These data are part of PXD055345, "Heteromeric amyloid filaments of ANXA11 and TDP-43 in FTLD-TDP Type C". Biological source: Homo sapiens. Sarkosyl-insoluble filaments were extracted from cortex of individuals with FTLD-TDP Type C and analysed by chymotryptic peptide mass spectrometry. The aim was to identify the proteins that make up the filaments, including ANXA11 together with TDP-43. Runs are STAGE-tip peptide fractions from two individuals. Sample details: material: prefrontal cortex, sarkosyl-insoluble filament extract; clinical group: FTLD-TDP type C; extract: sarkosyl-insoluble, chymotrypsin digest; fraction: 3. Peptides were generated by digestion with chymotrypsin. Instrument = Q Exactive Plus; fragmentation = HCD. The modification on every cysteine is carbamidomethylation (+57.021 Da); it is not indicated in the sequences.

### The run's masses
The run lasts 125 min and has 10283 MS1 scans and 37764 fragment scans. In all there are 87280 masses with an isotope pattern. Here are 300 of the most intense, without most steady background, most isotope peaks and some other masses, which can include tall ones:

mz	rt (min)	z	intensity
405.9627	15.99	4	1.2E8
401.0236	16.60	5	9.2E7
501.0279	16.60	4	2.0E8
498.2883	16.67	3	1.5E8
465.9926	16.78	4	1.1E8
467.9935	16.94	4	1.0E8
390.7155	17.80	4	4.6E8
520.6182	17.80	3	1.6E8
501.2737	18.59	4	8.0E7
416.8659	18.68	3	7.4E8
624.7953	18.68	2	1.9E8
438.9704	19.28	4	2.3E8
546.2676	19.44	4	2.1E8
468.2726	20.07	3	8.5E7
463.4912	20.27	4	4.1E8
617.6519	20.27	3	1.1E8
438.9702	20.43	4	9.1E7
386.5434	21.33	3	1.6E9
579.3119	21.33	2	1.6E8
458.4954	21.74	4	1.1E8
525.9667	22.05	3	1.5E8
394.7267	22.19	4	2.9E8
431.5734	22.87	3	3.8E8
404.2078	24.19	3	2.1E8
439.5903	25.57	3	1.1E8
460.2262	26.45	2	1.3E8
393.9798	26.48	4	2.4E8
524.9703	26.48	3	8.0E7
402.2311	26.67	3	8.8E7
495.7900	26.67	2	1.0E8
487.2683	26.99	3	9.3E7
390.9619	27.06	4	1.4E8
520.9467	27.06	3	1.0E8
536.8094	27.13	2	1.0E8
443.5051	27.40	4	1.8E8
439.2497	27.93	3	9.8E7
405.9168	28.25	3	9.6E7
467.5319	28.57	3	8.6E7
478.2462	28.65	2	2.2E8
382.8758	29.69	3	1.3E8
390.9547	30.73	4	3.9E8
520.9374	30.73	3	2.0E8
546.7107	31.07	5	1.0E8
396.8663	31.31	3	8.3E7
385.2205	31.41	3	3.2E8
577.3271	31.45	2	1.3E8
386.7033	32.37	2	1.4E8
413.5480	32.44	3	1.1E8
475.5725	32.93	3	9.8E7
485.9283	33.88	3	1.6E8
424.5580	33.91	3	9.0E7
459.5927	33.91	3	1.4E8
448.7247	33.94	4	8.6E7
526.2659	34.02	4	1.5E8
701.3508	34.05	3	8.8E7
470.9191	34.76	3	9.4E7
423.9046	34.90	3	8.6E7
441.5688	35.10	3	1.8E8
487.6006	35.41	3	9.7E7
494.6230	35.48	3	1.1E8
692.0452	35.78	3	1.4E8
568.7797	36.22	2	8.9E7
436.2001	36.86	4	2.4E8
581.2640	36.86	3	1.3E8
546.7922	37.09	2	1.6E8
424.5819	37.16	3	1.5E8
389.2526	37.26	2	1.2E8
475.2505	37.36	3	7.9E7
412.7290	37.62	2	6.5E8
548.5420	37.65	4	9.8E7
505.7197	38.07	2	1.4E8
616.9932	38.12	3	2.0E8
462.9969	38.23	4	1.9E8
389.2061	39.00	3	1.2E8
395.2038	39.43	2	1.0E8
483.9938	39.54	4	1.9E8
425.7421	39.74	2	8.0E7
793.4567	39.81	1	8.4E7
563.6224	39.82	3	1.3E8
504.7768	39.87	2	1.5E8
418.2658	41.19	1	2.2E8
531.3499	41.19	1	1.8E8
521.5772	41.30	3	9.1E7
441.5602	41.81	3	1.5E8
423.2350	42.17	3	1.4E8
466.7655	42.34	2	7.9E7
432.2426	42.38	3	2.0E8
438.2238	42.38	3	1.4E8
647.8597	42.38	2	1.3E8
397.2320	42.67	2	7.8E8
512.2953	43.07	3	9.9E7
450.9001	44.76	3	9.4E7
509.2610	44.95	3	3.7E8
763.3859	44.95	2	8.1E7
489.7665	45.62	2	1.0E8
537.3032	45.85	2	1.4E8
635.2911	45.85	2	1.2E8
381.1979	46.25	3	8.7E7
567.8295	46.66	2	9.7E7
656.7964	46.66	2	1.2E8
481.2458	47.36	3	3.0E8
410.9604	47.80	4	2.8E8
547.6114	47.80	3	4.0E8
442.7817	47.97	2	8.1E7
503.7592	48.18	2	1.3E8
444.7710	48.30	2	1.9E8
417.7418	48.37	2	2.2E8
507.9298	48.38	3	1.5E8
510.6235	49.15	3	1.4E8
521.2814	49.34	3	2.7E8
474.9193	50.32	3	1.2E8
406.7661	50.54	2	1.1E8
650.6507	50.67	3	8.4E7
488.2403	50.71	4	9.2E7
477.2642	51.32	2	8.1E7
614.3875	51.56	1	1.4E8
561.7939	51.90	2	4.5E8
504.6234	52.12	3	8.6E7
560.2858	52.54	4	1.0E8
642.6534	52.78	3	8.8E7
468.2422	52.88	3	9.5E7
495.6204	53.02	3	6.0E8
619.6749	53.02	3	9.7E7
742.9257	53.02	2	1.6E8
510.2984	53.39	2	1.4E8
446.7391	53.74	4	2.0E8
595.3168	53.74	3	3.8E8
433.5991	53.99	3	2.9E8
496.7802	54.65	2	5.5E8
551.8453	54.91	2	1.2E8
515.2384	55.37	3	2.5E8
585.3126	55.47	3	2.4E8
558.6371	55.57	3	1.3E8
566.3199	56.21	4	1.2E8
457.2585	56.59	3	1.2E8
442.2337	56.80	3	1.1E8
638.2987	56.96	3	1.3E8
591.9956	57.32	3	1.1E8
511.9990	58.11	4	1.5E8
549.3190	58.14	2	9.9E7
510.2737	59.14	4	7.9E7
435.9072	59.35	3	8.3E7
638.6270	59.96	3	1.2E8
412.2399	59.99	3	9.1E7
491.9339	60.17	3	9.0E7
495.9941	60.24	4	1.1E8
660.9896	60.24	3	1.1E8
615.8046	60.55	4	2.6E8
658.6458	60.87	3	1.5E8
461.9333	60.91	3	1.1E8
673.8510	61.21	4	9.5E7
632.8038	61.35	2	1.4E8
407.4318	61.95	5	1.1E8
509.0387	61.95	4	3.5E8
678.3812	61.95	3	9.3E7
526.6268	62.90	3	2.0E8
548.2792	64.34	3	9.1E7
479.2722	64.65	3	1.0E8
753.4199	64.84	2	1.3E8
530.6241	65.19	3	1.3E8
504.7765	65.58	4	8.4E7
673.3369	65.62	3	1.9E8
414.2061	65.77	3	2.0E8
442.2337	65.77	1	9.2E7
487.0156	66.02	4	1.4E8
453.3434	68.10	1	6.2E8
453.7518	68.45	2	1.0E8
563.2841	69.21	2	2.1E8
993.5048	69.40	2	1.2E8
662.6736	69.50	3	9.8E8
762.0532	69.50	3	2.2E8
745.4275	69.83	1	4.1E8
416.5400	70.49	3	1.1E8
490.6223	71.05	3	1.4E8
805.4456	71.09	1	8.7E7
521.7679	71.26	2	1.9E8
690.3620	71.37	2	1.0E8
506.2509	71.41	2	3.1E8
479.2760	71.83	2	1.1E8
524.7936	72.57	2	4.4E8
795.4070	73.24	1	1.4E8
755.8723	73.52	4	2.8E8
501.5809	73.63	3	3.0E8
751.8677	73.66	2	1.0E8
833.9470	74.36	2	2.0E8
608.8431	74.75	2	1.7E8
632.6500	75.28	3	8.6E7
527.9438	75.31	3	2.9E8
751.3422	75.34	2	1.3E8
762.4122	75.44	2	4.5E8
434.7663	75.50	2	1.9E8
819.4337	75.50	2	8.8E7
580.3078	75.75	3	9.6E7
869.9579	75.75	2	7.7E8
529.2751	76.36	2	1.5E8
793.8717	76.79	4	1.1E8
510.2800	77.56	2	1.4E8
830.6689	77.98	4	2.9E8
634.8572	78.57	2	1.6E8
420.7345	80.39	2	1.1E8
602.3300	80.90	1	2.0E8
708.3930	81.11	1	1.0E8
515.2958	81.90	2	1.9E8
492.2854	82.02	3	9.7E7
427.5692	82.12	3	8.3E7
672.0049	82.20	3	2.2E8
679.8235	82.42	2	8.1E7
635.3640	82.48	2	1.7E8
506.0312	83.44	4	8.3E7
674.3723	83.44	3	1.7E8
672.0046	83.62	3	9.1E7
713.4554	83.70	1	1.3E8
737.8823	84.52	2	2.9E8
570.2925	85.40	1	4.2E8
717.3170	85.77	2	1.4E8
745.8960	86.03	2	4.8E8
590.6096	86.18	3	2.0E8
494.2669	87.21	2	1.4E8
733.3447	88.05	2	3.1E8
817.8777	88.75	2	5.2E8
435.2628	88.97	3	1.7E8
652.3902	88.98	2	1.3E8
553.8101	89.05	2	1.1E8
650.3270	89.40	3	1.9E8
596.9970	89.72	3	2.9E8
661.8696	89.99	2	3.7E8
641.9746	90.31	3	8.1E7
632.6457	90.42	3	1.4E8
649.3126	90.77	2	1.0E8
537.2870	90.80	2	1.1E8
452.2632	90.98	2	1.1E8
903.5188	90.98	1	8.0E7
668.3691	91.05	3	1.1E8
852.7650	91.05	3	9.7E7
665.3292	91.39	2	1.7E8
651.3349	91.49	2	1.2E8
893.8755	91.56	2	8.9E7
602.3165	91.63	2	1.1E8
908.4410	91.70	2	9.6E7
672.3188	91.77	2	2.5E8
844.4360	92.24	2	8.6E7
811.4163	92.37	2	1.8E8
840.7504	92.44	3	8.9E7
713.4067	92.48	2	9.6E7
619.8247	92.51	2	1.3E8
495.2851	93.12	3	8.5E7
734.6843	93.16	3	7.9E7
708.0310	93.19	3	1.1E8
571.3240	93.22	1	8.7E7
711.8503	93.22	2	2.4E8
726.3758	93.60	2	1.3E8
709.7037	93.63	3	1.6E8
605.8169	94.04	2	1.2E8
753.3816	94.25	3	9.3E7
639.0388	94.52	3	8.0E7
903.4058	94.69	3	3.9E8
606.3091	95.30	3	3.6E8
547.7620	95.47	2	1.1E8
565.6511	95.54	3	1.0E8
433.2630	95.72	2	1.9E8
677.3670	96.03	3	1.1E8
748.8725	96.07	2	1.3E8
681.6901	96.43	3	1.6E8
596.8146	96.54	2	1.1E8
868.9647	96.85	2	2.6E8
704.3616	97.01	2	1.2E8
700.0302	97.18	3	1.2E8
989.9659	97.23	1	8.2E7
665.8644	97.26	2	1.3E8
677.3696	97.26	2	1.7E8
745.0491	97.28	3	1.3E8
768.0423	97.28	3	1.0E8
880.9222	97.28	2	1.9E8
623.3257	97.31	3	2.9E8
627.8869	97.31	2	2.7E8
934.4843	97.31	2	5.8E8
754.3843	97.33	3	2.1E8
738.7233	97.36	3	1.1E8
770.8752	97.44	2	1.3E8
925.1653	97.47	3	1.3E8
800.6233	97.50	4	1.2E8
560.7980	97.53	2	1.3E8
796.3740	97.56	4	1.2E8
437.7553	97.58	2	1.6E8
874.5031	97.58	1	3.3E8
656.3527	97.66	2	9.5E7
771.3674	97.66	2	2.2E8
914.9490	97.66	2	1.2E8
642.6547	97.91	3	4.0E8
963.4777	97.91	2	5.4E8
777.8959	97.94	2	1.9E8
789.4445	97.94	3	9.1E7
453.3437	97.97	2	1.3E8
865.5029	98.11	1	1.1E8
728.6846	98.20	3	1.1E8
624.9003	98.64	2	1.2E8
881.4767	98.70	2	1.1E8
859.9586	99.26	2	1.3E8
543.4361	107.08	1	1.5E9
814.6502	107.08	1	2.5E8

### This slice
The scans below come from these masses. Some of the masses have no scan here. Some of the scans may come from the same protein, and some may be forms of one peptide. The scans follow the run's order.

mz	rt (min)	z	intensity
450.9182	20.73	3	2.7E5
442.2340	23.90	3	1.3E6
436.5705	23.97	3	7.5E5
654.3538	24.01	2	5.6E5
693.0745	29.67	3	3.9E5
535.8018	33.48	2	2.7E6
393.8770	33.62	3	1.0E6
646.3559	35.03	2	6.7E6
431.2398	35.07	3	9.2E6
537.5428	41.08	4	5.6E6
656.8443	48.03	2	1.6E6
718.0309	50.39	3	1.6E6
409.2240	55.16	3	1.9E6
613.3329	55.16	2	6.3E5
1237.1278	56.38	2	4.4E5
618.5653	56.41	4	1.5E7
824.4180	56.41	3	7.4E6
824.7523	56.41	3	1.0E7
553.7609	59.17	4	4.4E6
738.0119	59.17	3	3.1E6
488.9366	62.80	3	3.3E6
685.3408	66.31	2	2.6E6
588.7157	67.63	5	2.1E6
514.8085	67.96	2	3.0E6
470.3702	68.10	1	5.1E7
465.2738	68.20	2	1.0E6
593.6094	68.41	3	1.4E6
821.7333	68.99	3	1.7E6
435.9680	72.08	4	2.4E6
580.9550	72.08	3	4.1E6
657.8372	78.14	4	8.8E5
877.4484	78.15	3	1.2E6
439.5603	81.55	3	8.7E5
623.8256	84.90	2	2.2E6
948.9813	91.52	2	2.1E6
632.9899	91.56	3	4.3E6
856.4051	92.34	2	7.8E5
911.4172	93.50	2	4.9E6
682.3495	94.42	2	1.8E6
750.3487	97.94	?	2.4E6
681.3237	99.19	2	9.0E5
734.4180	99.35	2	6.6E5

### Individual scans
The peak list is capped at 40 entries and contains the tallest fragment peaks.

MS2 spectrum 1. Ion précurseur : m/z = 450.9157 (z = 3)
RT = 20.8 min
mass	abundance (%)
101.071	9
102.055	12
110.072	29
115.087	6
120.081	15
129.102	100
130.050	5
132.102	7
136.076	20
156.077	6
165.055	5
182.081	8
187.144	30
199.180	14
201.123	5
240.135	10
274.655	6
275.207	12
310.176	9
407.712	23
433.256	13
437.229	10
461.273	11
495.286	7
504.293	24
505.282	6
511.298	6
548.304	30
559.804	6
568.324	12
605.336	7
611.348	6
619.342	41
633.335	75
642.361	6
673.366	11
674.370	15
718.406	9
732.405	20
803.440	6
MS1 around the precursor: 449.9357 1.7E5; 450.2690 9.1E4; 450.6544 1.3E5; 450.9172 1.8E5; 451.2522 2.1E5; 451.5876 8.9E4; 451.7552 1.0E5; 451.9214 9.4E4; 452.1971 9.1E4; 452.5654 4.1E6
Interpretation: RYLAEVASGEKK
Estimated confidence: high, 99%
Matched peaks: 275.207 y_2, 461.273 y_4, 548.304 y_5, 274.655 y_5²⁺, 619.342 y_6, 310.176 y_6²⁺, 718.406 y_7, 433.256 b_3, 504.293 b_4, 633.335 b_5, 732.405 b_6, 803.440 b_7, 129.102 y_1-H2O, 437.229 b_8-NH3²⁺, 102.055 imm. E, 136.076 imm. Y

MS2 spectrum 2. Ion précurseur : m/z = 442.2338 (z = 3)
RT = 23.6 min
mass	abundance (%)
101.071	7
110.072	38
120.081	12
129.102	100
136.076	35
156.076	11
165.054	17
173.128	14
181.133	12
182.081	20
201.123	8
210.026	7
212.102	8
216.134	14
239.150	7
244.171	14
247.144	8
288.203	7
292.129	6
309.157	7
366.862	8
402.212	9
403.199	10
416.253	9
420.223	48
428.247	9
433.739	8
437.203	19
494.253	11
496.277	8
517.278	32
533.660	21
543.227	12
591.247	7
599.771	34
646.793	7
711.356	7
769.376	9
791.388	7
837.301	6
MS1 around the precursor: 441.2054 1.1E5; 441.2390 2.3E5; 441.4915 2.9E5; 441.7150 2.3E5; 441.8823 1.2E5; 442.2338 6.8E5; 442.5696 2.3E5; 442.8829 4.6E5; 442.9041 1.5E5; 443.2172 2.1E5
Interpretation: KQYPPNTSKVY
Estimated confidence: high, 99%
Matched peaks: 182.081 y_1, 496.277 y_4, 711.356 y_6, 420.223 b_3, 517.278 b_4, 791.388 y_7-NH3, 239.150 b_2-H2O, 120.081 b_2-H2O²⁺, 402.212 b_3-H2O, 403.199 b_3-NH3, 309.157 int PPN, 416.253 int TSKV, 101.071 imm. Q, 136.076 imm. Y

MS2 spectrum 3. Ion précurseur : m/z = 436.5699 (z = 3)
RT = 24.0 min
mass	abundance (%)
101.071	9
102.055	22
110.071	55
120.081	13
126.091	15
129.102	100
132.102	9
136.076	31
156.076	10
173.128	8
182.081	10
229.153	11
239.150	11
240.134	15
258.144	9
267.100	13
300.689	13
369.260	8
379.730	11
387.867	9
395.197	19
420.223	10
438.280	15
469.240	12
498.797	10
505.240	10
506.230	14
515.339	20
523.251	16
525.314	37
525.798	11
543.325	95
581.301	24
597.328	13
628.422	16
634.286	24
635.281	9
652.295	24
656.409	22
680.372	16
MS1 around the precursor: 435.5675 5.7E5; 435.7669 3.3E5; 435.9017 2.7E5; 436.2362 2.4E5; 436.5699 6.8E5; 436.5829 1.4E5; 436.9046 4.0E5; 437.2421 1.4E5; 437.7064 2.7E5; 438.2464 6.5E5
Interpretation: RVISSIEQKTM[Oxidation]
Estimated confidence: high, 99%
Matched peaks: 267.100 y_2, 395.197 y_3, 523.251 y_4, 652.295 y_5, 369.260 b_3, 543.325 b_5, 656.409 b_6, 505.240 y_4-H2O, 506.230 y_4-NH3, 634.286 y_5-H2O, 239.150 b_2-NH3, 120.081 b_2-NH3²⁺, 438.280 b_4-H2O, 525.314 b_5-H2O, 101.071 imm. Q, 102.055 imm. E

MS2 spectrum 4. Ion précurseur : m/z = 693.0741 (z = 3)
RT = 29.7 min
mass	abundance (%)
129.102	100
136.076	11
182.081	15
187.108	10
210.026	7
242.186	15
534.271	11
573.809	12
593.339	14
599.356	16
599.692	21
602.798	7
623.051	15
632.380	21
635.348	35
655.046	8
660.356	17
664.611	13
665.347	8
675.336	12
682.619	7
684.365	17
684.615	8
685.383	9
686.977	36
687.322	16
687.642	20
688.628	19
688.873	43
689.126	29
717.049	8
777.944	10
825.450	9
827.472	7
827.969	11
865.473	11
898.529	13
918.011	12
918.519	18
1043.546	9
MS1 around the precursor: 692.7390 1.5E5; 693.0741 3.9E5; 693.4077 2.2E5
Interpretation: LKGKVVTKEKIQEAKDVY with an M+1 precursor
Estimated confidence: low, 60%
Next best: other, low, 40%
Matched peaks: 182.081 y_1, 825.450 y_14²⁺, 593.339 y_15³⁺, 918.011 y_16²⁺, 242.186 b_2, 898.529 b_16²⁺, 136.076 imm. Y, 918.519 y_16²⁺ 13C

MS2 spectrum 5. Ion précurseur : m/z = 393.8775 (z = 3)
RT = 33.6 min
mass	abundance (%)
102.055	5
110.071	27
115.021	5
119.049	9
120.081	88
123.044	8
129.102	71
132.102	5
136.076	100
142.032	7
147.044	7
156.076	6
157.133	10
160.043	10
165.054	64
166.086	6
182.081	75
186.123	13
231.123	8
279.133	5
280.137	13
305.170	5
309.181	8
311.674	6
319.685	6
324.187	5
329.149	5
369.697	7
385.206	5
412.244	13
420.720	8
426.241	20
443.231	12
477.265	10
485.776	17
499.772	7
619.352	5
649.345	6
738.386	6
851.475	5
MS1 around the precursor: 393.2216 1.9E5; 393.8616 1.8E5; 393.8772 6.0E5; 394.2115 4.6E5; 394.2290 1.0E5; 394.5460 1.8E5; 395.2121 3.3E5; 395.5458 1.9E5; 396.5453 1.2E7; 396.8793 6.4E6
Interpretation: GKHSKEALFY
Estimated confidence: fairly high, 90%
Matched peaks: 182.081 y_1, 329.149 y_2, 186.123 b_2, 738.386 b_7, 369.697 b_7²⁺, 851.475 b_8, 426.241 b_8²⁺, 499.772 b_9²⁺, 305.170 b_3-H2O, 649.345 b_6-H2O, 102.055 imm. E, 110.071 imm. H, 120.081 imm. F, 136.076 imm. Y

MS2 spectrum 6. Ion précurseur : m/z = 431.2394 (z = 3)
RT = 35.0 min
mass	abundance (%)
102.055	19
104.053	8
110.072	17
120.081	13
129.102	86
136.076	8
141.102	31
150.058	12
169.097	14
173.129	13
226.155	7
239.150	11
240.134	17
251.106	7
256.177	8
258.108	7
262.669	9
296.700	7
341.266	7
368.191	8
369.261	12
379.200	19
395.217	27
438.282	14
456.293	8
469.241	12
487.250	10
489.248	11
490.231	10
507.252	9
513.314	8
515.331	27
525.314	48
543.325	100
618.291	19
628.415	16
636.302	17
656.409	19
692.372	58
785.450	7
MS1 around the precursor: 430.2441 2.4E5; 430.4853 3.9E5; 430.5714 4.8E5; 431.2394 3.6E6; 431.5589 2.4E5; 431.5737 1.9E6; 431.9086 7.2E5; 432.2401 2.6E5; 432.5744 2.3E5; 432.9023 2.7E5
Relative to scan 3, the neutral mass is about 15.99 Da lighter. Recurring here: scan 3's b_3, b_5 and b_6. Shifted by that mass: that scan's y_2 to 251.106, y_3 to 379.200, y_5 to 636.302.
Interpretation: RVISSIEQKTM
Estimated confidence: high, 99%
Matched peaks: 150.058 y_1, 251.106 y_2, 379.200 y_3, 636.302 y_5, 256.177 b_2, 369.261 b_3, 456.293 b_4, 543.325 b_5, 656.409 b_6, 785.450 b_7, 489.248 y_4-H2O, 490.231 y_4-NH3, 618.291 y_5-H2O, 239.150 b_2-NH3, 120.081 b_2-NH3²⁺, 438.282 b_4-H2O, 525.314 b_5-H2O, 341.266 a_3, 515.331 a_5, 628.415 a_6, 258.108 int EQ, 487.250 int EQKT, 102.055 imm. E, 104.053 imm. M

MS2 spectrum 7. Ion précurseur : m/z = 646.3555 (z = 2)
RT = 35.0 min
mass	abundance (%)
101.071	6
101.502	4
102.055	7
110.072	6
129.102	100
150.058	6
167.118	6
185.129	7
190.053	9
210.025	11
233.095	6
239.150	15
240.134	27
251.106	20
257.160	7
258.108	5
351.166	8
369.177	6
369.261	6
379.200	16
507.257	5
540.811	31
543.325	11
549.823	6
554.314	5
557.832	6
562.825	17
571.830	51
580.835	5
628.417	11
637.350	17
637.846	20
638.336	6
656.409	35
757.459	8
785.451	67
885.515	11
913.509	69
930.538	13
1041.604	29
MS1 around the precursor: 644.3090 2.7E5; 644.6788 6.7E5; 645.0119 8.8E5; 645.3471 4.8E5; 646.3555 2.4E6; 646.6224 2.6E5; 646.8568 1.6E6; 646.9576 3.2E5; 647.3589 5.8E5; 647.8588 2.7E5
The same neutral mass as scan 6, at another charge and at about the same time. Shared peaks include that scan's b_3, b_5, b_6, b_7, y_1, y_2 and y_3.
Interpretation: RVISSIEQKTM
Estimated confidence: high, 99%
Matched peaks: 150.058 y_1, 251.106 y_2, 379.200 y_3, 507.257 y_4, 369.261 b_3, 543.325 b_5, 656.409 b_6, 785.451 b_7, 913.509 b_8, 1041.604 b_9, 571.830 b_10²⁺, 233.095 y_2-H2O, 239.150 b_2-NH3, 562.825 b_10-H2O²⁺, 628.417 a_6, 757.459 a_7, 885.515 a_8, 637.350 precursor-H2O²⁺, 637.846 precursor-NH3²⁺, 257.160 int QK, 258.108 int EQ, 101.071 imm. Q, 102.055 imm. E

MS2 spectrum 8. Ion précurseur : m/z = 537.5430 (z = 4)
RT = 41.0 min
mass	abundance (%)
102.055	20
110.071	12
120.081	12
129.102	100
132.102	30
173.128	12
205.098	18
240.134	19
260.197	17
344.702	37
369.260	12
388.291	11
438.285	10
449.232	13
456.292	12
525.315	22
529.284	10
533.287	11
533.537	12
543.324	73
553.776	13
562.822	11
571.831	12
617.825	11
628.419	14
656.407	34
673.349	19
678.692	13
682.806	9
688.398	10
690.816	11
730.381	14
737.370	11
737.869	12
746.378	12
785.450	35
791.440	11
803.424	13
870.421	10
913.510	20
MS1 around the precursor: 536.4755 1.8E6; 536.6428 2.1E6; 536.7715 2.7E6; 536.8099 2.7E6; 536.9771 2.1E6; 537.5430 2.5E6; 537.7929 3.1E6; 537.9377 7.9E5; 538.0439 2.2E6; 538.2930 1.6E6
Compared with scan 7, this peptide measures about 855.45 Da heavier. The peaks in common include scan 7's b_3, b_5, b_6, b_7, b_8 and b_10²⁺.
Interpretation: RVISSIEQKTMADGNEKKL
Estimated confidence: high, 99%
Matched peaks: 132.102 y_1, 260.197 y_2, 388.291 y_3, 688.398 y_6, 344.702 y_6²⁺, 803.424 y_7, 553.776 y_10²⁺, 617.825 y_11²⁺, 746.378 y_13²⁺, 369.260 b_3, 456.292 b_4, 543.324 b_5, 656.407 b_6, 785.450 b_7, 913.510 b_8, 571.831 b_10²⁺, 730.381 b_13²⁺, 737.370 y_13-H2O²⁺, 737.869 y_13-NH3²⁺, 120.081 b_2-NH3²⁺, 438.285 b_4-H2O, 525.315 b_5-H2O, 562.822 b_10-H2O²⁺, 533.287 precursor-NH3⁴⁺, 102.055 imm. E, 533.537 precursor-NH3⁴⁺ 13C

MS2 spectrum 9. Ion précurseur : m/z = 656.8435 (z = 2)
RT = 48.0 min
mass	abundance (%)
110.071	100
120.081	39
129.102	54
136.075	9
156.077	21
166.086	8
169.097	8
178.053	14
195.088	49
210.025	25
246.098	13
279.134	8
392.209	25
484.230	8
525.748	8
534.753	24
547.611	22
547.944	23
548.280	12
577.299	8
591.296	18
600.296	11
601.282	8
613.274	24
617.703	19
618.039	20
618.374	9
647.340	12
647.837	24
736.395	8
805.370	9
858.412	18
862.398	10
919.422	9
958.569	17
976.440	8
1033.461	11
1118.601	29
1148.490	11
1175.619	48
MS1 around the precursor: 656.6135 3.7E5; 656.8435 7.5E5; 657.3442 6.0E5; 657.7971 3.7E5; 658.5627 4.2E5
Interpretation: HGCGSVNRVTIL
Estimated confidence: high, 99%
Matched peaks: 958.569 y_9, 1118.601 y_10, 1175.619 y_11, 195.088 b_2, 484.230 b_9²⁺, 534.753 b_10²⁺, 591.296 b_11²⁺, 525.748 b_10-H2O²⁺, 647.837 precursor-H2O²⁺, 110.071 imm. H

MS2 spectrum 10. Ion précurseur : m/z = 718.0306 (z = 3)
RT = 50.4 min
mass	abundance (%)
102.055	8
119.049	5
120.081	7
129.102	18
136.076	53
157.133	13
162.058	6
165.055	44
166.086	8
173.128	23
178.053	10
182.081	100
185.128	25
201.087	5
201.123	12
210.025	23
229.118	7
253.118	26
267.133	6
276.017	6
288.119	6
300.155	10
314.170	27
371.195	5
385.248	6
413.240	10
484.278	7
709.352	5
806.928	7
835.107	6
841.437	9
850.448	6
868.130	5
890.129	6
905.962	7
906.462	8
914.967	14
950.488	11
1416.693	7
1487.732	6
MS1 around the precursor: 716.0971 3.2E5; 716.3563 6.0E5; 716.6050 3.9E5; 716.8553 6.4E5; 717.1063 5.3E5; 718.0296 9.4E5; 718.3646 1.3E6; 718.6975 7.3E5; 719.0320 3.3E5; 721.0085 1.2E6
Interpretation: LAEVASGEKKNSVVEASEAAY
Estimated confidence: fairly high, 90%
Matched peaks: 182.081 y_1, 253.118 y_2, 185.128 b_2, 314.170 b_3, 413.240 b_4, 484.278 b_5, 806.928 b_16²⁺, 850.448 b_17²⁺, 914.967 b_18²⁺, 950.488 b_19²⁺, 841.437 b_17-H2O²⁺, 905.962 b_18-H2O²⁺, 906.462 b_18-NH3²⁺, 157.133 a_2, 201.087 int AE, 201.123 int EV-CO, 229.118 int EV, 288.119 int EAS, 300.155 int AEV, 371.195 int AEVA, 102.055 imm. E, 136.076 imm. Y

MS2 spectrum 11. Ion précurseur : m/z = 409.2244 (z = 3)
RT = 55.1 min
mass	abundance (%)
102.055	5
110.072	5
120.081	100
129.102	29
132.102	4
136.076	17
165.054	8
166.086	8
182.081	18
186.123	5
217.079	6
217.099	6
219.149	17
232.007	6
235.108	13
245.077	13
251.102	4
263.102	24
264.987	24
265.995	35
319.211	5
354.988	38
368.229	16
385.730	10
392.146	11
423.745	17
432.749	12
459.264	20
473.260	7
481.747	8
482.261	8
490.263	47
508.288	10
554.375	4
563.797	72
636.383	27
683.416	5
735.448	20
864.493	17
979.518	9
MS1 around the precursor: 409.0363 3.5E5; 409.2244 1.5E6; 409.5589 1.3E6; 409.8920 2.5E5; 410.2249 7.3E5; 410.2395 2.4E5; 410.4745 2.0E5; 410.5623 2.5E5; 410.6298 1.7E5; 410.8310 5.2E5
Interpretation: VFDEVKRGIY
Estimated confidence: high, 99%
Matched peaks: 182.081 y_1, 508.288 y_4, 636.383 y_5, 735.448 y_6, 368.229 y_6²⁺, 864.493 y_7, 432.749 y_7²⁺, 979.518 y_8, 490.263 y_8²⁺, 563.797 y_9²⁺, 423.745 y_7-H2O²⁺, 481.747 y_8-NH3²⁺, 219.149 a_2, 235.108 int FD-CO, 245.077 int DE, 263.102 int FD, 392.146 int FDE, 102.055 imm. E, 120.081 imm. F, 136.076 imm. Y

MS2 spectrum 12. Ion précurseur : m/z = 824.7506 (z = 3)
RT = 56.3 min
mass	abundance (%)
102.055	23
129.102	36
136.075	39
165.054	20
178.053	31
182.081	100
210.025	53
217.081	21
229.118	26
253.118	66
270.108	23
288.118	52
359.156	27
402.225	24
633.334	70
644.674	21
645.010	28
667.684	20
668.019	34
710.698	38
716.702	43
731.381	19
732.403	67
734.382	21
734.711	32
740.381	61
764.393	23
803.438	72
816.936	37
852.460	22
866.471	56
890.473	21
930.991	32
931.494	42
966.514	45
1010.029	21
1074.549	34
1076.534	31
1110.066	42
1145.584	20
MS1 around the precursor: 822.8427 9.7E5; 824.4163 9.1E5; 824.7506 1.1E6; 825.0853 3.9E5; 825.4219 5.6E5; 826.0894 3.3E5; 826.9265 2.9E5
Interpretation: RYLAEVASGEKKNSVVEASEAAY with an M+1 precursor
Estimated confidence: high, 99%
Matched peaks: 182.081 y_1, 253.118 y_2, 633.334 b_5, 732.403 b_6, 803.438 b_7, 402.225 b_7²⁺, 890.473 b_8, 1076.534 b_10, 816.936 b_15²⁺, 866.471 b_16²⁺, 930.991 b_17²⁺, 966.514 b_18²⁺, 1010.029 b_19²⁺, 1074.549 b_20²⁺, 1110.066 b_21²⁺, 1145.584 b_22²⁺, 217.081 int SE, 229.118 int EV, 270.108 int EAS-H2O, 288.118 int EAS, 359.156 int ASEA, 102.055 imm. E, 136.075 imm. Y, 931.494 b_17²⁺ 13C

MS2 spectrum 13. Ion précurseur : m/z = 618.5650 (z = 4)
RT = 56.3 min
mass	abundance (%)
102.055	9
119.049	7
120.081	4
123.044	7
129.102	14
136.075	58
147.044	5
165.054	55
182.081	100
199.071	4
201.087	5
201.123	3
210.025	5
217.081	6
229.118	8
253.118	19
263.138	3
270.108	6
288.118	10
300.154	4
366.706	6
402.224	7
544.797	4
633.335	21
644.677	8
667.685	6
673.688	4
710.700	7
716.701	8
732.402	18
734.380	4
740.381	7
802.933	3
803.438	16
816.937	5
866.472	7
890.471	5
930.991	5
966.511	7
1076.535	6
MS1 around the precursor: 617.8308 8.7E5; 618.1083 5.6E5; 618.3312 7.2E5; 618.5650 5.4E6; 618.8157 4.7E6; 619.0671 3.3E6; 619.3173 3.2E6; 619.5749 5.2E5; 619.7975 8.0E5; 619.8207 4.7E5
Compared with scan 10, this peptide measures about 319.16 Da heavier. Shared peaks include that scan's y_1 and y_2. Shifted by that mass, divided by the ion's charge: scan 10's b_3 to 633.335 (b_5 here), b_4 to 732.402 (b_6 here), b_5 to 803.438 (b_7 here), b_16²⁺ to 966.511 (b_18²⁺ here).
Interpretation: RYLAEVASGEKKNSVVEASEAAY
Estimated confidence: high, 99%
Matched peaks: 182.081 y_1, 253.118 y_2, 633.335 b_5, 732.402 b_6, 366.706 b_6²⁺, 803.438 b_7, 402.224 b_7²⁺, 890.471 b_8, 1076.535 b_10, 816.937 b_15²⁺, 866.472 b_16²⁺, 930.991 b_17²⁺, 966.511 b_18²⁺, 644.677 b_18³⁺, 673.688 b_19³⁺, 716.701 b_20³⁺, 740.381 b_21³⁺, 199.071 int SE-H2O, 201.087 int AE, 201.123 int EV-CO, 217.081 int SE, 229.118 int EV, 270.108 int EAS-H2O, 288.118 int EAS, 300.154 int AEV, 102.055 imm. E, 136.075 imm. Y

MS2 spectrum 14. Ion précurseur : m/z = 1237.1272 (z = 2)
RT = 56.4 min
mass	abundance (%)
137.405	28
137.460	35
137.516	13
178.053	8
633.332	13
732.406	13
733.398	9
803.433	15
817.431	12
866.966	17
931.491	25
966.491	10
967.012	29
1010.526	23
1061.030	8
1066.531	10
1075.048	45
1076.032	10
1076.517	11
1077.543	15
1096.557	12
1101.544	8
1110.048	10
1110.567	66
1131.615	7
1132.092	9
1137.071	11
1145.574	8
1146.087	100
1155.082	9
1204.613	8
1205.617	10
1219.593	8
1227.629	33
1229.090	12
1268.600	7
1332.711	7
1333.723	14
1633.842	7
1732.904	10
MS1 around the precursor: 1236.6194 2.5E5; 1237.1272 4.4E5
Interpretation: RYLAEVASGEKKN[Deamidated]SVVEASEAAY with an M+1 precursor
Estimated confidence: medium, 80%
Next best: RYLAEVASGEKKNSVVEASEAAY with an M+2 precursor, very low, 5%
Either deamidation, or the instrument picked a heavier isotope.
Matched peaks, taking the likeliest candidate: 1268.600 y_12, 633.332 b_5, 732.406 b_6, 803.433 b_7, 1076.517 b_10, 1204.613 b_11, 1332.711 b_12, 1633.842 b_15, 817.431 b_15²⁺, 1732.904 b_16, 866.966 b_16²⁺, 931.491 b_17²⁺, 967.012 b_18²⁺, 1010.526 b_19²⁺, 1075.048 b_20²⁺, 1110.567 b_21²⁺, 1146.087 b_22²⁺, 1066.531 b_20-NH3²⁺, 1101.544 b_21-H2O²⁺, 1137.071 b_22-H2O²⁺, 1227.629 precursor-H2O²⁺, 1205.617 b_11 13C, 1333.723 b_12 13C

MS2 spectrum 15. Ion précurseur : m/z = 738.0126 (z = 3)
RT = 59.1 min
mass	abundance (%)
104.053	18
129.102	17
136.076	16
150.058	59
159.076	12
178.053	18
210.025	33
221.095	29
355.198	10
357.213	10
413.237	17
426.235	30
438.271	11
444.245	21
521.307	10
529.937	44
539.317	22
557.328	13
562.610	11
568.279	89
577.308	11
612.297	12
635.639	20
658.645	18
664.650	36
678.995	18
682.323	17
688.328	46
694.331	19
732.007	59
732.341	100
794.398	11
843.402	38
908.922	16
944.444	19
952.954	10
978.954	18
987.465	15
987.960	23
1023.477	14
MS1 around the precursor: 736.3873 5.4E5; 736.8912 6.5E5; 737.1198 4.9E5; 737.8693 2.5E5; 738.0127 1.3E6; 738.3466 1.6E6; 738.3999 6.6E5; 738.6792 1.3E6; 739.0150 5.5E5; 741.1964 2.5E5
Interpretation: QRARLAEQAERYDDMASAM
Estimated confidence: fairly high, 90%
Matched peaks: 150.058 y_1, 221.095 y_2, 413.237 b_7²⁺, 577.308 b_10²⁺, 794.398 b_13²⁺, 952.954 b_16²⁺, 843.402 b_14-NH3²⁺, 908.922 b_15-NH3²⁺, 944.444 b_16-NH3²⁺, 987.465 b_17-H2O²⁺, 987.960 b_17-NH3²⁺, 1023.477 b_18-NH3²⁺, 732.007 precursor-H2O³⁺, 732.341 precursor-NH3³⁺, 159.076 int AS, 104.053 imm. M, 136.076 imm. Y

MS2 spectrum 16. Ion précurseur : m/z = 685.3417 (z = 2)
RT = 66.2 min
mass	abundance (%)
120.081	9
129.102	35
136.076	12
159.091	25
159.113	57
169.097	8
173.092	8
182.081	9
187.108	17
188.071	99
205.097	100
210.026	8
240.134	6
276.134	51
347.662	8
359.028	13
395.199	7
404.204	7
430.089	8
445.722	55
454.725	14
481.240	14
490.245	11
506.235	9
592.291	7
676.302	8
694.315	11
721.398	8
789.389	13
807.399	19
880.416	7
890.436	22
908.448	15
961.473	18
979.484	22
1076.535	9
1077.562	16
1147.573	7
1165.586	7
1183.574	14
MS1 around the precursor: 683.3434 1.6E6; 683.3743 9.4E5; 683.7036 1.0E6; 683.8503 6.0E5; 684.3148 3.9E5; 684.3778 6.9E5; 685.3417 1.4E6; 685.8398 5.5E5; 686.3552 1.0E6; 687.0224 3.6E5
Interpretation: SVPAAEHSTITAW
Estimated confidence: fairly high, 90%
Matched peaks: 205.097 y_1, 276.134 y_2, 1183.574 y_11, 592.291 y_11²⁺, 187.108 b_2, 880.416 b_9, 1165.586 b_12, 169.097 b_2-H2O, 1076.535 b_11-H2O, 1147.573 b_12-H2O, 159.113 a_2, 240.134 int PAA, 506.235 int PAAEH, 159.091 imm. W

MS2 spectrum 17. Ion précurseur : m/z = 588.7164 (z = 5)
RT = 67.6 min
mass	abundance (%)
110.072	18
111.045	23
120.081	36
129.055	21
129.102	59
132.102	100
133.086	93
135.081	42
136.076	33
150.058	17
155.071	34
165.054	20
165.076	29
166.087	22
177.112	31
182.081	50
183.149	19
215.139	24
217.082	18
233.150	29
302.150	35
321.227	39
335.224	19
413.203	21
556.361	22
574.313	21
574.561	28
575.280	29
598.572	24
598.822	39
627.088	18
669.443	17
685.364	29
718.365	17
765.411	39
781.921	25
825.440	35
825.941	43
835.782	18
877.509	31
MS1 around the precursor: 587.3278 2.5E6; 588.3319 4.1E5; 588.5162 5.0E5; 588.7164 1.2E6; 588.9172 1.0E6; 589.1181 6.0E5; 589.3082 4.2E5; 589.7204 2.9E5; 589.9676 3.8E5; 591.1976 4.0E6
Interpretation: KRTAVIQESESHSKN[Deamidated]GAKVELPLSDTL with an M+1 precursor
Estimated confidence: low, 55%
Next best: other, low, 45%
Matched peaks: 132.102 y_1, 233.150 y_2, 556.361 b_5, 669.443 b_6, 335.224 b_6²⁺, 765.411 b_21³⁺, 215.139 y_2-H2O, 718.365 b_13-H2O²⁺, 413.203 int PLSD, 110.072 imm. H

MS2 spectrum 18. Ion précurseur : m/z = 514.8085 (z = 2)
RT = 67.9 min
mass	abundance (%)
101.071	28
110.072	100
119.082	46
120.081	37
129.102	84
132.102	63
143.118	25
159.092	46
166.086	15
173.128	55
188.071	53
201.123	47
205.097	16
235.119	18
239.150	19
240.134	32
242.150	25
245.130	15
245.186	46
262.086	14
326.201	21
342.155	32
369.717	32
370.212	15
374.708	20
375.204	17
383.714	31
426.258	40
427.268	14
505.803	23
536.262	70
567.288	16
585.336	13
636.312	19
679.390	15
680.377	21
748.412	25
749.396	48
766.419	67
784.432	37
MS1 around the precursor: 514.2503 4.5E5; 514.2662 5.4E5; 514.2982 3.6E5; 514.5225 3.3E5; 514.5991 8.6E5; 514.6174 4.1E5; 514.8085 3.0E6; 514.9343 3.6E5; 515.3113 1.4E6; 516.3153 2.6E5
Interpretation: QAAKGAGISLL
Estimated confidence: very low, 35%
Next best: QLQKAQSLL, very low, 25%; other, low, 40%
More than one peptide fits the precursor and some of the fragments.
Matched peaks, taking the likeliest candidate: 132.102 y_1, 245.186 y_2, 784.432 b_9, 567.288 b_7-NH3, 679.390 b_8-H2O, 680.377 b_8-NH3, 766.419 b_9-H2O, 383.714 b_9-H2O²⁺, 101.071 a_1, 505.803 precursor-H2O²⁺, 242.150 int AGI

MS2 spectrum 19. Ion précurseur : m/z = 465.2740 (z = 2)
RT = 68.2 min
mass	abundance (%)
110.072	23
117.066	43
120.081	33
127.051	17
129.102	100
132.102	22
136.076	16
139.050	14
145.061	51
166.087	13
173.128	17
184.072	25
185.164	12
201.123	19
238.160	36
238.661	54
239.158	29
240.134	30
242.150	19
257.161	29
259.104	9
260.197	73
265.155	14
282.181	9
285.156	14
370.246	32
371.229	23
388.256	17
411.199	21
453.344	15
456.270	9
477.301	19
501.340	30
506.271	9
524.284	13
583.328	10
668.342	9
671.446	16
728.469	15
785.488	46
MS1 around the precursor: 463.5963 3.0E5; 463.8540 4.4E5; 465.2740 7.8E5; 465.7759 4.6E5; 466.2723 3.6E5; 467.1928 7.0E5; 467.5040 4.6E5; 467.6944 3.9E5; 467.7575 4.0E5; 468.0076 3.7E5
Interpretation: GSGGGLLQKL
Estimated confidence: high, 99%
Matched peaks: 132.102 y_1, 260.197 y_2, 388.256 y_3, 501.340 y_4, 671.446 y_6, 728.469 y_7, 785.488 y_8, 145.061 b_2, 259.104 b_4, 370.246 y_3-H2O, 371.229 y_3-NH3, 127.051 b_2-H2O, 184.072 b_3-H2O, 411.199 b_6-H2O, 524.284 b_7-H2O, 117.066 a_2, 456.270 precursor-H2O²⁺, 242.150 int LQ, 257.161 int QK, 285.156 int GGGL

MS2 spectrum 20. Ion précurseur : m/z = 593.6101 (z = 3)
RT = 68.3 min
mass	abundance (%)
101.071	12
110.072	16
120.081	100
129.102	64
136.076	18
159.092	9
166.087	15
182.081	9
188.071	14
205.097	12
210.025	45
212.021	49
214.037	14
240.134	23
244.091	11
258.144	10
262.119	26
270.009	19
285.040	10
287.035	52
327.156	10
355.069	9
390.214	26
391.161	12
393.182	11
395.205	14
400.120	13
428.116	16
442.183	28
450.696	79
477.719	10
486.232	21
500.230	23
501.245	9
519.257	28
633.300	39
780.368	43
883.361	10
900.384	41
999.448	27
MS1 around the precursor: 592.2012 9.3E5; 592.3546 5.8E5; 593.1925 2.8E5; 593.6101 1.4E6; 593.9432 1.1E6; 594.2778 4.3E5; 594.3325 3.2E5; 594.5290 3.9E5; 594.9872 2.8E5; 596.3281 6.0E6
Interpretation: KEHFQDDVFNEKGW
Estimated confidence: high, 99%
Matched peaks: 205.097 y_1, 262.119 y_2, 390.214 y_3, 519.257 y_4, 633.300 y_5, 780.368 y_6, 258.144 b_2, 395.205 b_3, 393.182 b_6²⁺, 900.384 b_7, 450.696 b_7²⁺, 999.448 b_8, 500.230 b_8²⁺, 501.245 y_4-H2O, 240.134 b_2-H2O, 327.156 b_5-NH3²⁺, 883.361 b_7-NH3, 442.183 b_7-NH3²⁺, 244.091 int QD, 391.161 int FQD, 101.071 imm. Q, 110.072 imm. H, 120.081 imm. F, 159.092 imm. W

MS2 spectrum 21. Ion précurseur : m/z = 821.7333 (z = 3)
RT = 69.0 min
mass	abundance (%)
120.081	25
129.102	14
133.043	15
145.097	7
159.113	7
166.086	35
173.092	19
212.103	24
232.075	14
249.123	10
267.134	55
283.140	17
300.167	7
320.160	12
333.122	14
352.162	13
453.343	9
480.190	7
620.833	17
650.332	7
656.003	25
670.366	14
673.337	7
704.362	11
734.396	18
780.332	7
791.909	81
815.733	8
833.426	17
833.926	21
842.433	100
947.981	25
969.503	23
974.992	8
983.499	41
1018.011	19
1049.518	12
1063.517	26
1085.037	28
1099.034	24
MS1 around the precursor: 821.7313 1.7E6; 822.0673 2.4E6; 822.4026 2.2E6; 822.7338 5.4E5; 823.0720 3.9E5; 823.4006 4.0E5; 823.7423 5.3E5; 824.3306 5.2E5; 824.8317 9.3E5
Interpretation: QAMRQRGIAVEVQDTPNACATF
Estimated confidence: fairly high, 90%
Matched peaks: 166.086 y_1, 267.134 y_2, 780.332 y_7, 620.833 b_11²⁺, 670.366 b_12²⁺, 734.396 b_13²⁺, 791.909 b_14²⁺, 842.433 b_15²⁺, 947.981 b_17²⁺, 983.499 b_18²⁺, 1063.517 b_19²⁺, 1099.034 b_20²⁺, 249.123 y_2-H2O, 320.160 y_3-H2O, 480.190 y_4-H2O, 833.426 b_15-H2O²⁺, 833.926 b_15-NH3²⁺, 974.992 b_18-NH3²⁺, 815.733 precursor-H2O³⁺, 145.097 int AT-CO, 173.092 int AT, 212.103 int PN, 232.075 int AC, 283.140 int PNA, 333.122 int CAT, 120.081 imm. F, 133.043 imm. C(cam)

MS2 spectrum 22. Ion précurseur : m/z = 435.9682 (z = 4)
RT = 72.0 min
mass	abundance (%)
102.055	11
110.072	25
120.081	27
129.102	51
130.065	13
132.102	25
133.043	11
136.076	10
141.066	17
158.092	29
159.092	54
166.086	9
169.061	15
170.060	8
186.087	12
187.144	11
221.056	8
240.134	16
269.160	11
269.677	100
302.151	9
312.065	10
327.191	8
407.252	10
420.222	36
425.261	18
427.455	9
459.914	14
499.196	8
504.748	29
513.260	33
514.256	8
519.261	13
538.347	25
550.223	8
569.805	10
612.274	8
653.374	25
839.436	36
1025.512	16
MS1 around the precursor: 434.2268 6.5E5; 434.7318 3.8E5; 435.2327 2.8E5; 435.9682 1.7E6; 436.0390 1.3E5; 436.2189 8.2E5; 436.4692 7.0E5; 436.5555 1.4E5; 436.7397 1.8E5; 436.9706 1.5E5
Interpretation: NACEKIWGEDLRHL
Estimated confidence: high, 99%
Matched peaks: 132.102 y_1, 269.160 y_2, 425.261 y_3, 538.347 y_4, 269.677 y_4²⁺, 653.374 y_5, 327.191 y_5²⁺, 839.436 y_7, 420.222 y_7²⁺, 1025.512 y_8, 513.260 y_8²⁺, 569.805 y_9²⁺, 519.261 y_12³⁺, 186.087 b_2, 407.252 y_3-H2O, 504.748 y_8-NH3²⁺, 169.061 b_2-NH3, 158.092 a_2, 102.055 imm. E, 110.072 imm. H, 133.043 imm. C(cam), 159.092 imm. W

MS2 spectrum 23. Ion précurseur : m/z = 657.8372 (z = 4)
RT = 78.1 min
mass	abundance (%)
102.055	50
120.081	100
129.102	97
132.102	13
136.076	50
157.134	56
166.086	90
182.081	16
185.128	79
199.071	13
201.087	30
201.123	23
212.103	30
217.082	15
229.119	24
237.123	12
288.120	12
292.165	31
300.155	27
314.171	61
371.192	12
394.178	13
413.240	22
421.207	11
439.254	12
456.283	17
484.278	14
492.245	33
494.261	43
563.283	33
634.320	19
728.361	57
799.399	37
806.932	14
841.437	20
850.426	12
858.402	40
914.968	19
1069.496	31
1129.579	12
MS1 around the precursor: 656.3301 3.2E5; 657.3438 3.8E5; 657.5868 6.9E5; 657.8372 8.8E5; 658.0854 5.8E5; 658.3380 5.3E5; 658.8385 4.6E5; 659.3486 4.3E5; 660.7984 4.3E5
Interpretation: LAEVASGEKKNSVVEASEAAYKEAF with an M+1 precursor
Estimated confidence: fairly high, 90%
Matched peaks: 166.086 y_1, 237.123 y_2, 494.261 y_4, 728.361 y_6, 799.399 y_7, 185.128 b_2, 314.171 b_3, 413.240 b_4, 484.278 b_5, 806.932 b_16²⁺, 914.968 b_18²⁺, 841.437 b_17-H2O²⁺, 157.134 a_2, 456.283 a_5, 199.071 int SE-H2O, 201.087 int AE, 201.123 int EV-CO, 217.082 int SE, 229.119 int EV, 288.120 int EAS, 292.165 int YK, 300.155 int AEV, 371.192 int AEVA, 421.207 int YKE, 492.245 int AYKE, 102.055 imm. E, 120.081 imm. F, 136.076 imm. Y

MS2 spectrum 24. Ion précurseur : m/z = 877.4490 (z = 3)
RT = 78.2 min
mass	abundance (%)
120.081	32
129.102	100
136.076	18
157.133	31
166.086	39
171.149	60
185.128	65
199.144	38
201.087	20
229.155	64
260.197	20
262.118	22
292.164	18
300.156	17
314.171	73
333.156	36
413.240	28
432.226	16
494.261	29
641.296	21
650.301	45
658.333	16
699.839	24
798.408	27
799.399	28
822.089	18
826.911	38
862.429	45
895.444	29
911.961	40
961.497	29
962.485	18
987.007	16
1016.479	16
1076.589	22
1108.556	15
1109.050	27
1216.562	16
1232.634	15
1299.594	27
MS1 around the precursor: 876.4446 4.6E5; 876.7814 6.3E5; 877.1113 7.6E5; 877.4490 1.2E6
Interpretation: LAEVASGEKKNSVVEASEAAYKEAF with an M+3 precursor
Estimated confidence: fairly high, 90%
Matched peaks: 166.086 y_1, 494.261 y_4, 799.399 y_7, 185.128 b_2, 314.171 b_3, 413.240 b_4, 157.133 a_2, 300.156 int AEV, 120.081 imm. F, 136.076 imm. Y

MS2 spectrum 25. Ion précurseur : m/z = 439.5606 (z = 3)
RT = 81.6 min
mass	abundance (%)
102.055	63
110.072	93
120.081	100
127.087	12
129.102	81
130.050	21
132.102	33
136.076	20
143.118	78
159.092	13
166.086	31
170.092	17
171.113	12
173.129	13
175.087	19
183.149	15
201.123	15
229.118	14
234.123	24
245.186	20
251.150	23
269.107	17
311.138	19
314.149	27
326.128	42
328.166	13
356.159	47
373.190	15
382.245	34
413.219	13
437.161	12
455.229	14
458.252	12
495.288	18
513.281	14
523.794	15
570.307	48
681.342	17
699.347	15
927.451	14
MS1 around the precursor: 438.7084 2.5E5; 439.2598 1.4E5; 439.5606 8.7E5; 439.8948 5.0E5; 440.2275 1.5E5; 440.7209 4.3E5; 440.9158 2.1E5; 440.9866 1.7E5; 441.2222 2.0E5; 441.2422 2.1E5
Interpretation: NFKVEEGMHLL
Estimated confidence: high, 99%
Matched peaks: 132.102 y_1, 245.186 y_2, 382.245 y_3, 513.281 y_4, 570.307 y_5, 699.347 y_6, 681.342 y_6-H2O, 455.229 y_8-H2O²⁺, 373.190 b_3-NH3, 234.123 a_2, 326.128 int GMH, 102.055 imm. E, 110.072 imm. H, 120.081 imm. F

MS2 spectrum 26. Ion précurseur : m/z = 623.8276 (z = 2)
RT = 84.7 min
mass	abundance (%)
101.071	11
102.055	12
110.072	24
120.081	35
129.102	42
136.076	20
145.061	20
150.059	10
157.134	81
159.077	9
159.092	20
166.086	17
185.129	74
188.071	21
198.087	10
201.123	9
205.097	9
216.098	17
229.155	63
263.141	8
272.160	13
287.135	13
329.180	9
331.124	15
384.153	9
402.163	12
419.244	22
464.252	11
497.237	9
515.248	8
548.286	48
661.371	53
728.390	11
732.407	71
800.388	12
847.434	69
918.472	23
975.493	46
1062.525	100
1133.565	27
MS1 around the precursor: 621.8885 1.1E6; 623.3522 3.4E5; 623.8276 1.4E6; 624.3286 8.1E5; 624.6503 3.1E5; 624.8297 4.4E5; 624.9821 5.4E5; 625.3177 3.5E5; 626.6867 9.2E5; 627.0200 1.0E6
Interpretation: LASGADAIERIM
Estimated confidence: high, 99%
Matched peaks: 150.059 y_1, 263.141 y_2, 419.244 y_3, 548.286 y_4, 661.371 y_5, 732.407 y_6, 847.434 y_7, 918.472 y_8, 975.493 y_9, 1062.525 y_10, 1133.565 y_11, 185.129 b_2, 272.160 b_3, 329.180 b_4, 515.248 b_6, 497.237 b_6-H2O, 157.134 a_2, 145.061 int SG, 159.077 int AS, 198.087 int ASG-H2O, 216.098 int ASG, 287.135 int ASGA, 331.124 int SGAD, 102.055 imm. E

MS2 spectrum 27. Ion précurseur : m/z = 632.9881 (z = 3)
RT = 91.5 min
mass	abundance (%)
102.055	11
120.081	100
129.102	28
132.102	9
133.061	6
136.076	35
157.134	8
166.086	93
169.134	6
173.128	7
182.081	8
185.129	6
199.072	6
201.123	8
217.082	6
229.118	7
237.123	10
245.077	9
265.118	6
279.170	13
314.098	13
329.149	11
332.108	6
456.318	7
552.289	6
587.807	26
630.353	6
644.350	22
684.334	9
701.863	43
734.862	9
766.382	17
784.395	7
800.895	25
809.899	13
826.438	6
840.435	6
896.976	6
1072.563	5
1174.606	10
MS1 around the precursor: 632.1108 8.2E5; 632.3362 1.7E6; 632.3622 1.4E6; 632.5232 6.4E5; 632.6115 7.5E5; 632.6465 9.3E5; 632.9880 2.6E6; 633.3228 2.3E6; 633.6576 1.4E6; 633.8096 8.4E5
Interpretation: SDKESVRTSLALDESLF
Estimated confidence: fairly high, 90%
Matched peaks: 166.086 y_1, 279.170 y_2, 552.289 b_10²⁺, 1174.606 b_11, 587.807 b_11²⁺, 644.350 b_12²⁺, 701.863 b_13²⁺, 766.382 b_14²⁺, 809.899 b_15²⁺, 265.118 b_5-H2O²⁺, 784.395 b_7-H2O, 800.895 b_15-H2O²⁺, 157.134 int LA-CO, 173.128 int SL-CO, 185.129 int LA, 199.072 int ES-H2O, 201.123 int SL, 217.082 int ES, 229.118 int LD, 245.077 int DE, 314.098 int DES-H2O, 332.108 int DES, 102.055 imm. E, 120.081 imm. F

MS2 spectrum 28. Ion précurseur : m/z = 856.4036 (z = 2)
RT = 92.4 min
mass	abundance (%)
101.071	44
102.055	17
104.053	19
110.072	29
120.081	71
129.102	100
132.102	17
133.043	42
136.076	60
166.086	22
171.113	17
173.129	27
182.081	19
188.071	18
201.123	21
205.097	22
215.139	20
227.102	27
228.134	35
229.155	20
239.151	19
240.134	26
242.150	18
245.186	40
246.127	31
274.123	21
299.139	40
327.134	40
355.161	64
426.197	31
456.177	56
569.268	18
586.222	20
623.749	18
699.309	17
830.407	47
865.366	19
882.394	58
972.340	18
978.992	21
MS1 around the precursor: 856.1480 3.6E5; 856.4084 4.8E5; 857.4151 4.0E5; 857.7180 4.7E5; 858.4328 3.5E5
Interpretation: YYEIQNAPEQACLL
Estimated confidence: fairly high, 90%
Matched peaks: 132.102 y_1, 245.186 y_2, 830.407 y_7, 327.134 b_2, 456.177 b_3, 882.394 b_7, 865.366 b_7-NH3, 299.139 a_2, 355.161 int PEQ, 426.197 int APEQ, 699.309 int PEQACL, 101.071 imm. Q, 102.055 imm. E, 133.043 imm. C(cam), 136.076 imm. Y

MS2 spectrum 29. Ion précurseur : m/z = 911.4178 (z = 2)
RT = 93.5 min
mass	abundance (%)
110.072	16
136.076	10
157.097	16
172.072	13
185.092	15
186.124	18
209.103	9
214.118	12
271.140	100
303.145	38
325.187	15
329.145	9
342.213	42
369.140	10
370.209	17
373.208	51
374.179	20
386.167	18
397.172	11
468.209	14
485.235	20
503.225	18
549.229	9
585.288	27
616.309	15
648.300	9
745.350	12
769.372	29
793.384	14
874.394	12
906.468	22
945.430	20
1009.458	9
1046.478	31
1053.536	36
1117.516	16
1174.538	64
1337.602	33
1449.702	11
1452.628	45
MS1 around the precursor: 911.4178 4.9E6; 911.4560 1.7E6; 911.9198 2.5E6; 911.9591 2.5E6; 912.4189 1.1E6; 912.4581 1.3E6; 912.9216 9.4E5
Interpretation: VGNVDYGATAEELEAHF
Estimated confidence: high, 99%
Matched peaks: 303.145 y_2, 374.179 y_3, 503.225 y_4, 616.309 y_5, 745.350 y_6, 874.394 y_7, 945.430 y_8, 1046.478 y_9, 1117.516 y_10, 1174.538 y_11, 1337.602 y_12, 1452.628 y_13, 157.097 b_2, 271.140 b_3, 370.209 b_4, 485.235 b_5, 648.300 b_6, 468.209 b_5-NH3, 342.213 a_4, 172.072 int GN, 186.124 int NV-CO, 209.103 int AH, 214.118 int NV, 329.145 int NVD, 386.167 int GNVD, 110.072 imm. H, 136.076 imm. Y
Probably co-isolated: LLDHQGELFPSPDPSGL/2 at m/z 911.45, with 373.208 y_4, 585.288 y_6, 769.372 y_8, 793.384 b_7, 906.468 b_8, 1053.536 b_9, 1449.702 b_13

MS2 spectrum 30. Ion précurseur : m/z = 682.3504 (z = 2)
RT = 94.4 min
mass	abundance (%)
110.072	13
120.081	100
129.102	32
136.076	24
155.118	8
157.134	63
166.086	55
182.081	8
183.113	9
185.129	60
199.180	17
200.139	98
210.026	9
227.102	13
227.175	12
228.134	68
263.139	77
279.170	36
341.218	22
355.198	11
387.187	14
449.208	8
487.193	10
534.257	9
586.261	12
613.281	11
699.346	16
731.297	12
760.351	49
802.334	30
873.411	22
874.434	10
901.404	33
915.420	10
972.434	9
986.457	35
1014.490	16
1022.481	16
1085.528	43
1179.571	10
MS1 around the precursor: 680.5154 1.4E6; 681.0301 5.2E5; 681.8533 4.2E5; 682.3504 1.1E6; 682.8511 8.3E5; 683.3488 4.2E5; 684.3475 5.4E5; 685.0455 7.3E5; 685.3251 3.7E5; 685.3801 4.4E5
Interpretation: LASDIYDHAVLF
Estimated confidence: high, 99%
Matched peaks: 166.086 y_1, 279.170 y_2, 1179.571 y_10, 185.129 b_2, 387.187 b_4, 915.420 b_8, 986.457 b_9, 1085.528 b_10, 760.351 b_7-H2O, 449.208 b_8-H2O²⁺, 534.257 b_10-H2O²⁺, 157.134 a_2, 487.193 int YDHA, 110.072 imm. H, 120.081 imm. F, 136.076 imm. Y

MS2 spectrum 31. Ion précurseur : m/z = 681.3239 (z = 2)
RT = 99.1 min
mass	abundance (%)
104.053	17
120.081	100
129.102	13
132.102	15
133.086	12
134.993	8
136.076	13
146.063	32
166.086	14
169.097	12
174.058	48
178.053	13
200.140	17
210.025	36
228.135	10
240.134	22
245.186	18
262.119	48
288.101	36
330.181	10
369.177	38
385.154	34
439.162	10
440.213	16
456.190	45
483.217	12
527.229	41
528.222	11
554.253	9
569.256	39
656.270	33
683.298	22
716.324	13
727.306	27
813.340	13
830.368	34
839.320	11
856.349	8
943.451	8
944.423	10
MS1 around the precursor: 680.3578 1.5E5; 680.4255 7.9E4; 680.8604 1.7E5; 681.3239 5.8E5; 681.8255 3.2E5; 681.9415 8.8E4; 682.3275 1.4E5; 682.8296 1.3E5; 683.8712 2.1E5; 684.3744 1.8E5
Interpretation: [Acetyl]-MNPAAEAEFNIL
Estimated confidence: high, 99%
Matched peaks: 132.102 y_1, 245.186 y_2, 174.058 b_1, 288.101 b_2, 385.154 b_3, 456.190 b_4, 527.229 b_5, 656.270 b_6, 727.306 b_7, 856.349 b_8, 439.162 b_4-NH3, 839.320 b_8-NH3, 146.063 a_1, 169.097 int PA, 200.140 int NI-CO, 228.135 int NI, 240.134 int PAA, 262.119 int FN, 369.177 int PAAE, 440.213 int PAAEA, 569.256 int PAAEAE, 104.053 imm. M, 120.081 imm. F

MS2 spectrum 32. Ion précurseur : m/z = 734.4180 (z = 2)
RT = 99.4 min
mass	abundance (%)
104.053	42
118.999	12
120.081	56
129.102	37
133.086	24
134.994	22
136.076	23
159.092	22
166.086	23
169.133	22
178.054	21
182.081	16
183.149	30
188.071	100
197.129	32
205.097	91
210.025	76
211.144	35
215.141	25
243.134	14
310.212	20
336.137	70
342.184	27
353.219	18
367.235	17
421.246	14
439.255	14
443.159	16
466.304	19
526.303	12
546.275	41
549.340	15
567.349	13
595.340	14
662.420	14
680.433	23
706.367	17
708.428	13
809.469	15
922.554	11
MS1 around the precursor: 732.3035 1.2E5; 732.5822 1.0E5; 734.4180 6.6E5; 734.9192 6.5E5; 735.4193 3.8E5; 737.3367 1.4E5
Interpretation: EIPVIGVTLPIMW
Estimated confidence: high, 99%
Matched peaks: 205.097 y_1, 336.137 y_2, 546.275 y_4, 243.134 b_2, 439.255 b_4, 708.428 b_7, 809.469 b_8, 922.554 b_9, 421.246 b_4-H2O, 215.141 a_2, 680.433 a_7, 310.212 int IPV, 342.184 int PIM, 367.235 int PVIG, 466.304 int PVIGV, 567.349 int PVIGVT, 104.053 imm. M, 159.092 imm. W

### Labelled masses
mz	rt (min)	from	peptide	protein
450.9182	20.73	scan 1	RYLAEVASGEKK	YWHAH
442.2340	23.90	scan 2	KQYPPNTSKVY	NAMPT
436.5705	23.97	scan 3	RVISSIEQKTM[Oxidation]	YWHAH
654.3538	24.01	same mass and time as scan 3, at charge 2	RVISSIEQKTM[Oxidation]	YWHAH
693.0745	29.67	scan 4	LKGKVVTKEKIQEAKDVY with an M+1 precursor (uncertain)	NAMPT, if the peptide is right
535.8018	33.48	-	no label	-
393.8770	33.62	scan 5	GKHSKEALFY	SLC35B4
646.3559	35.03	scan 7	RVISSIEQKTM	YWHAH
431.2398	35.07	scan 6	RVISSIEQKTM	YWHAH
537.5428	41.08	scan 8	RVISSIEQKTMADGNEKKL	YWHAH
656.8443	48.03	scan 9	HGCGSVNRVTIL	PABPN1 (or a close relative)
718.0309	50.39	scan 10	LAEVASGEKKNSVVEASEAAY	YWHAH
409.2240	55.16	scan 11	VFDEVKRGIY	ABCD2
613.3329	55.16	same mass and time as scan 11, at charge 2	VFDEVKRGIY	ABCD2
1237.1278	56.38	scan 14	RYLAEVASGEKKN[Deamidated]SVVEASEAAY with an M+1 precursor (uncertain)	YWHAH
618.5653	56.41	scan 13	RYLAEVASGEKKNSVVEASEAAY	YWHAH
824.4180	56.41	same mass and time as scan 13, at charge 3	RYLAEVASGEKKNSVVEASEAAY	YWHAH
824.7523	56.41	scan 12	RYLAEVASGEKKNSVVEASEAAY with an M+1 precursor	YWHAH
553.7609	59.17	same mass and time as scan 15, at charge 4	QRARLAEQAERYDDMASAM	YWHAH
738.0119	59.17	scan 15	QRARLAEQAERYDDMASAM	YWHAH
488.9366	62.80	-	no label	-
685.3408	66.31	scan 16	SVPAAEHSTITAW	NAMPT
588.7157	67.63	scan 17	KRTAVIQESESHSKN[Deamidated]GAKVELPLSDTL with an M+1 precursor (uncertain)	ABCD2, if the peptide is right
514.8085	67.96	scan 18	QAAKGAGISLL (only a guess)	ABCD2, if the peptide is right
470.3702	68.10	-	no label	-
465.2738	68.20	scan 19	GSGGGLLQKL	NAMPT
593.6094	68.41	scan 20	KEHFQDDVFNEKGW	NAMPT
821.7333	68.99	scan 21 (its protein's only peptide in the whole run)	QAMRQRGIAVEVQDTPNACATF	NDUFAF3 (rests on one peptide)
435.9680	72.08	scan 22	NACEKIWGEDLRHL	NAMPT
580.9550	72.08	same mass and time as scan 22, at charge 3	NACEKIWGEDLRHL	NAMPT
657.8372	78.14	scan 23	LAEVASGEKKNSVVEASEAAYKEAF with an M+1 precursor	YWHAH
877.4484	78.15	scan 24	LAEVASGEKKNSVVEASEAAYKEAF with an M+3 precursor	YWHAH
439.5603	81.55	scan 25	NFKVEEGMHLL	ABCD2
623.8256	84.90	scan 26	LASGADAIERIM	ABCD2
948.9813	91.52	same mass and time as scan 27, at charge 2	SDKESVRTSLALDESLF	PABPN1 (or a close relative)
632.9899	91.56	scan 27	SDKESVRTSLALDESLF	PABPN1 (or a close relative)
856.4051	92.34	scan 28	YYEIQNAPEQACLL	YWHAH
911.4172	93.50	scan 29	VGNVDYGATAEELEAHF	PABPN1 (or a close relative)
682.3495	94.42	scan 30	LASDIYDHAVLF	SLC35B4
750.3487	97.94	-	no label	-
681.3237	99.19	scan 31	[Acetyl]-MNPAAEAEFNIL	NAMPT
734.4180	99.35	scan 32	EIPVIGVTLPIMW	SLC35B4

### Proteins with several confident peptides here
- Scans 1, 3, 6, 7, 8, 10, 12, 13, 14, 15, 23, 24 and 28: 8 peptides of 14-3-3 protein eta (YWHAH, Q04917). These scans cover residues 9-27, 61-79, 132-158 and 183-196 of its 246 residues.
- Scans 2, 16, 19, 20, 22 and 31: 6 peptides of Nicotinamide phosphoribosyltransferase (NAMPT, P43490). These scans cover residues 1-12, 24-34, 88-101, 241-253, 285-298 and 381-390 of its 491 residues. Scan 4 may belong here too.
- Scans 5, 30 and 32: 3 peptides of Nucleotide sugar transporter SLC35B4 (SLC35B4, Q969S0). These scans cover residues 189-198, 210-221 and 228-240 of its 331 residues.
- Scans 9, 27 and 29: 3 peptides of Polyadenylate-binding protein 2 (PABPN1, Q86U42). These scans cover residues 176-204 and 221-237 of its 306 residues. Each could also come from a close relative.
- Scans 11, 25 and 26: 3 peptides of ATP-binding cassette sub-family D member 2 (ABCD2, Q9UBJ2). These scans cover residues 396-407, 429-438 and 498-508 of its 740 residues. Scans 17 and 18 may belong here too.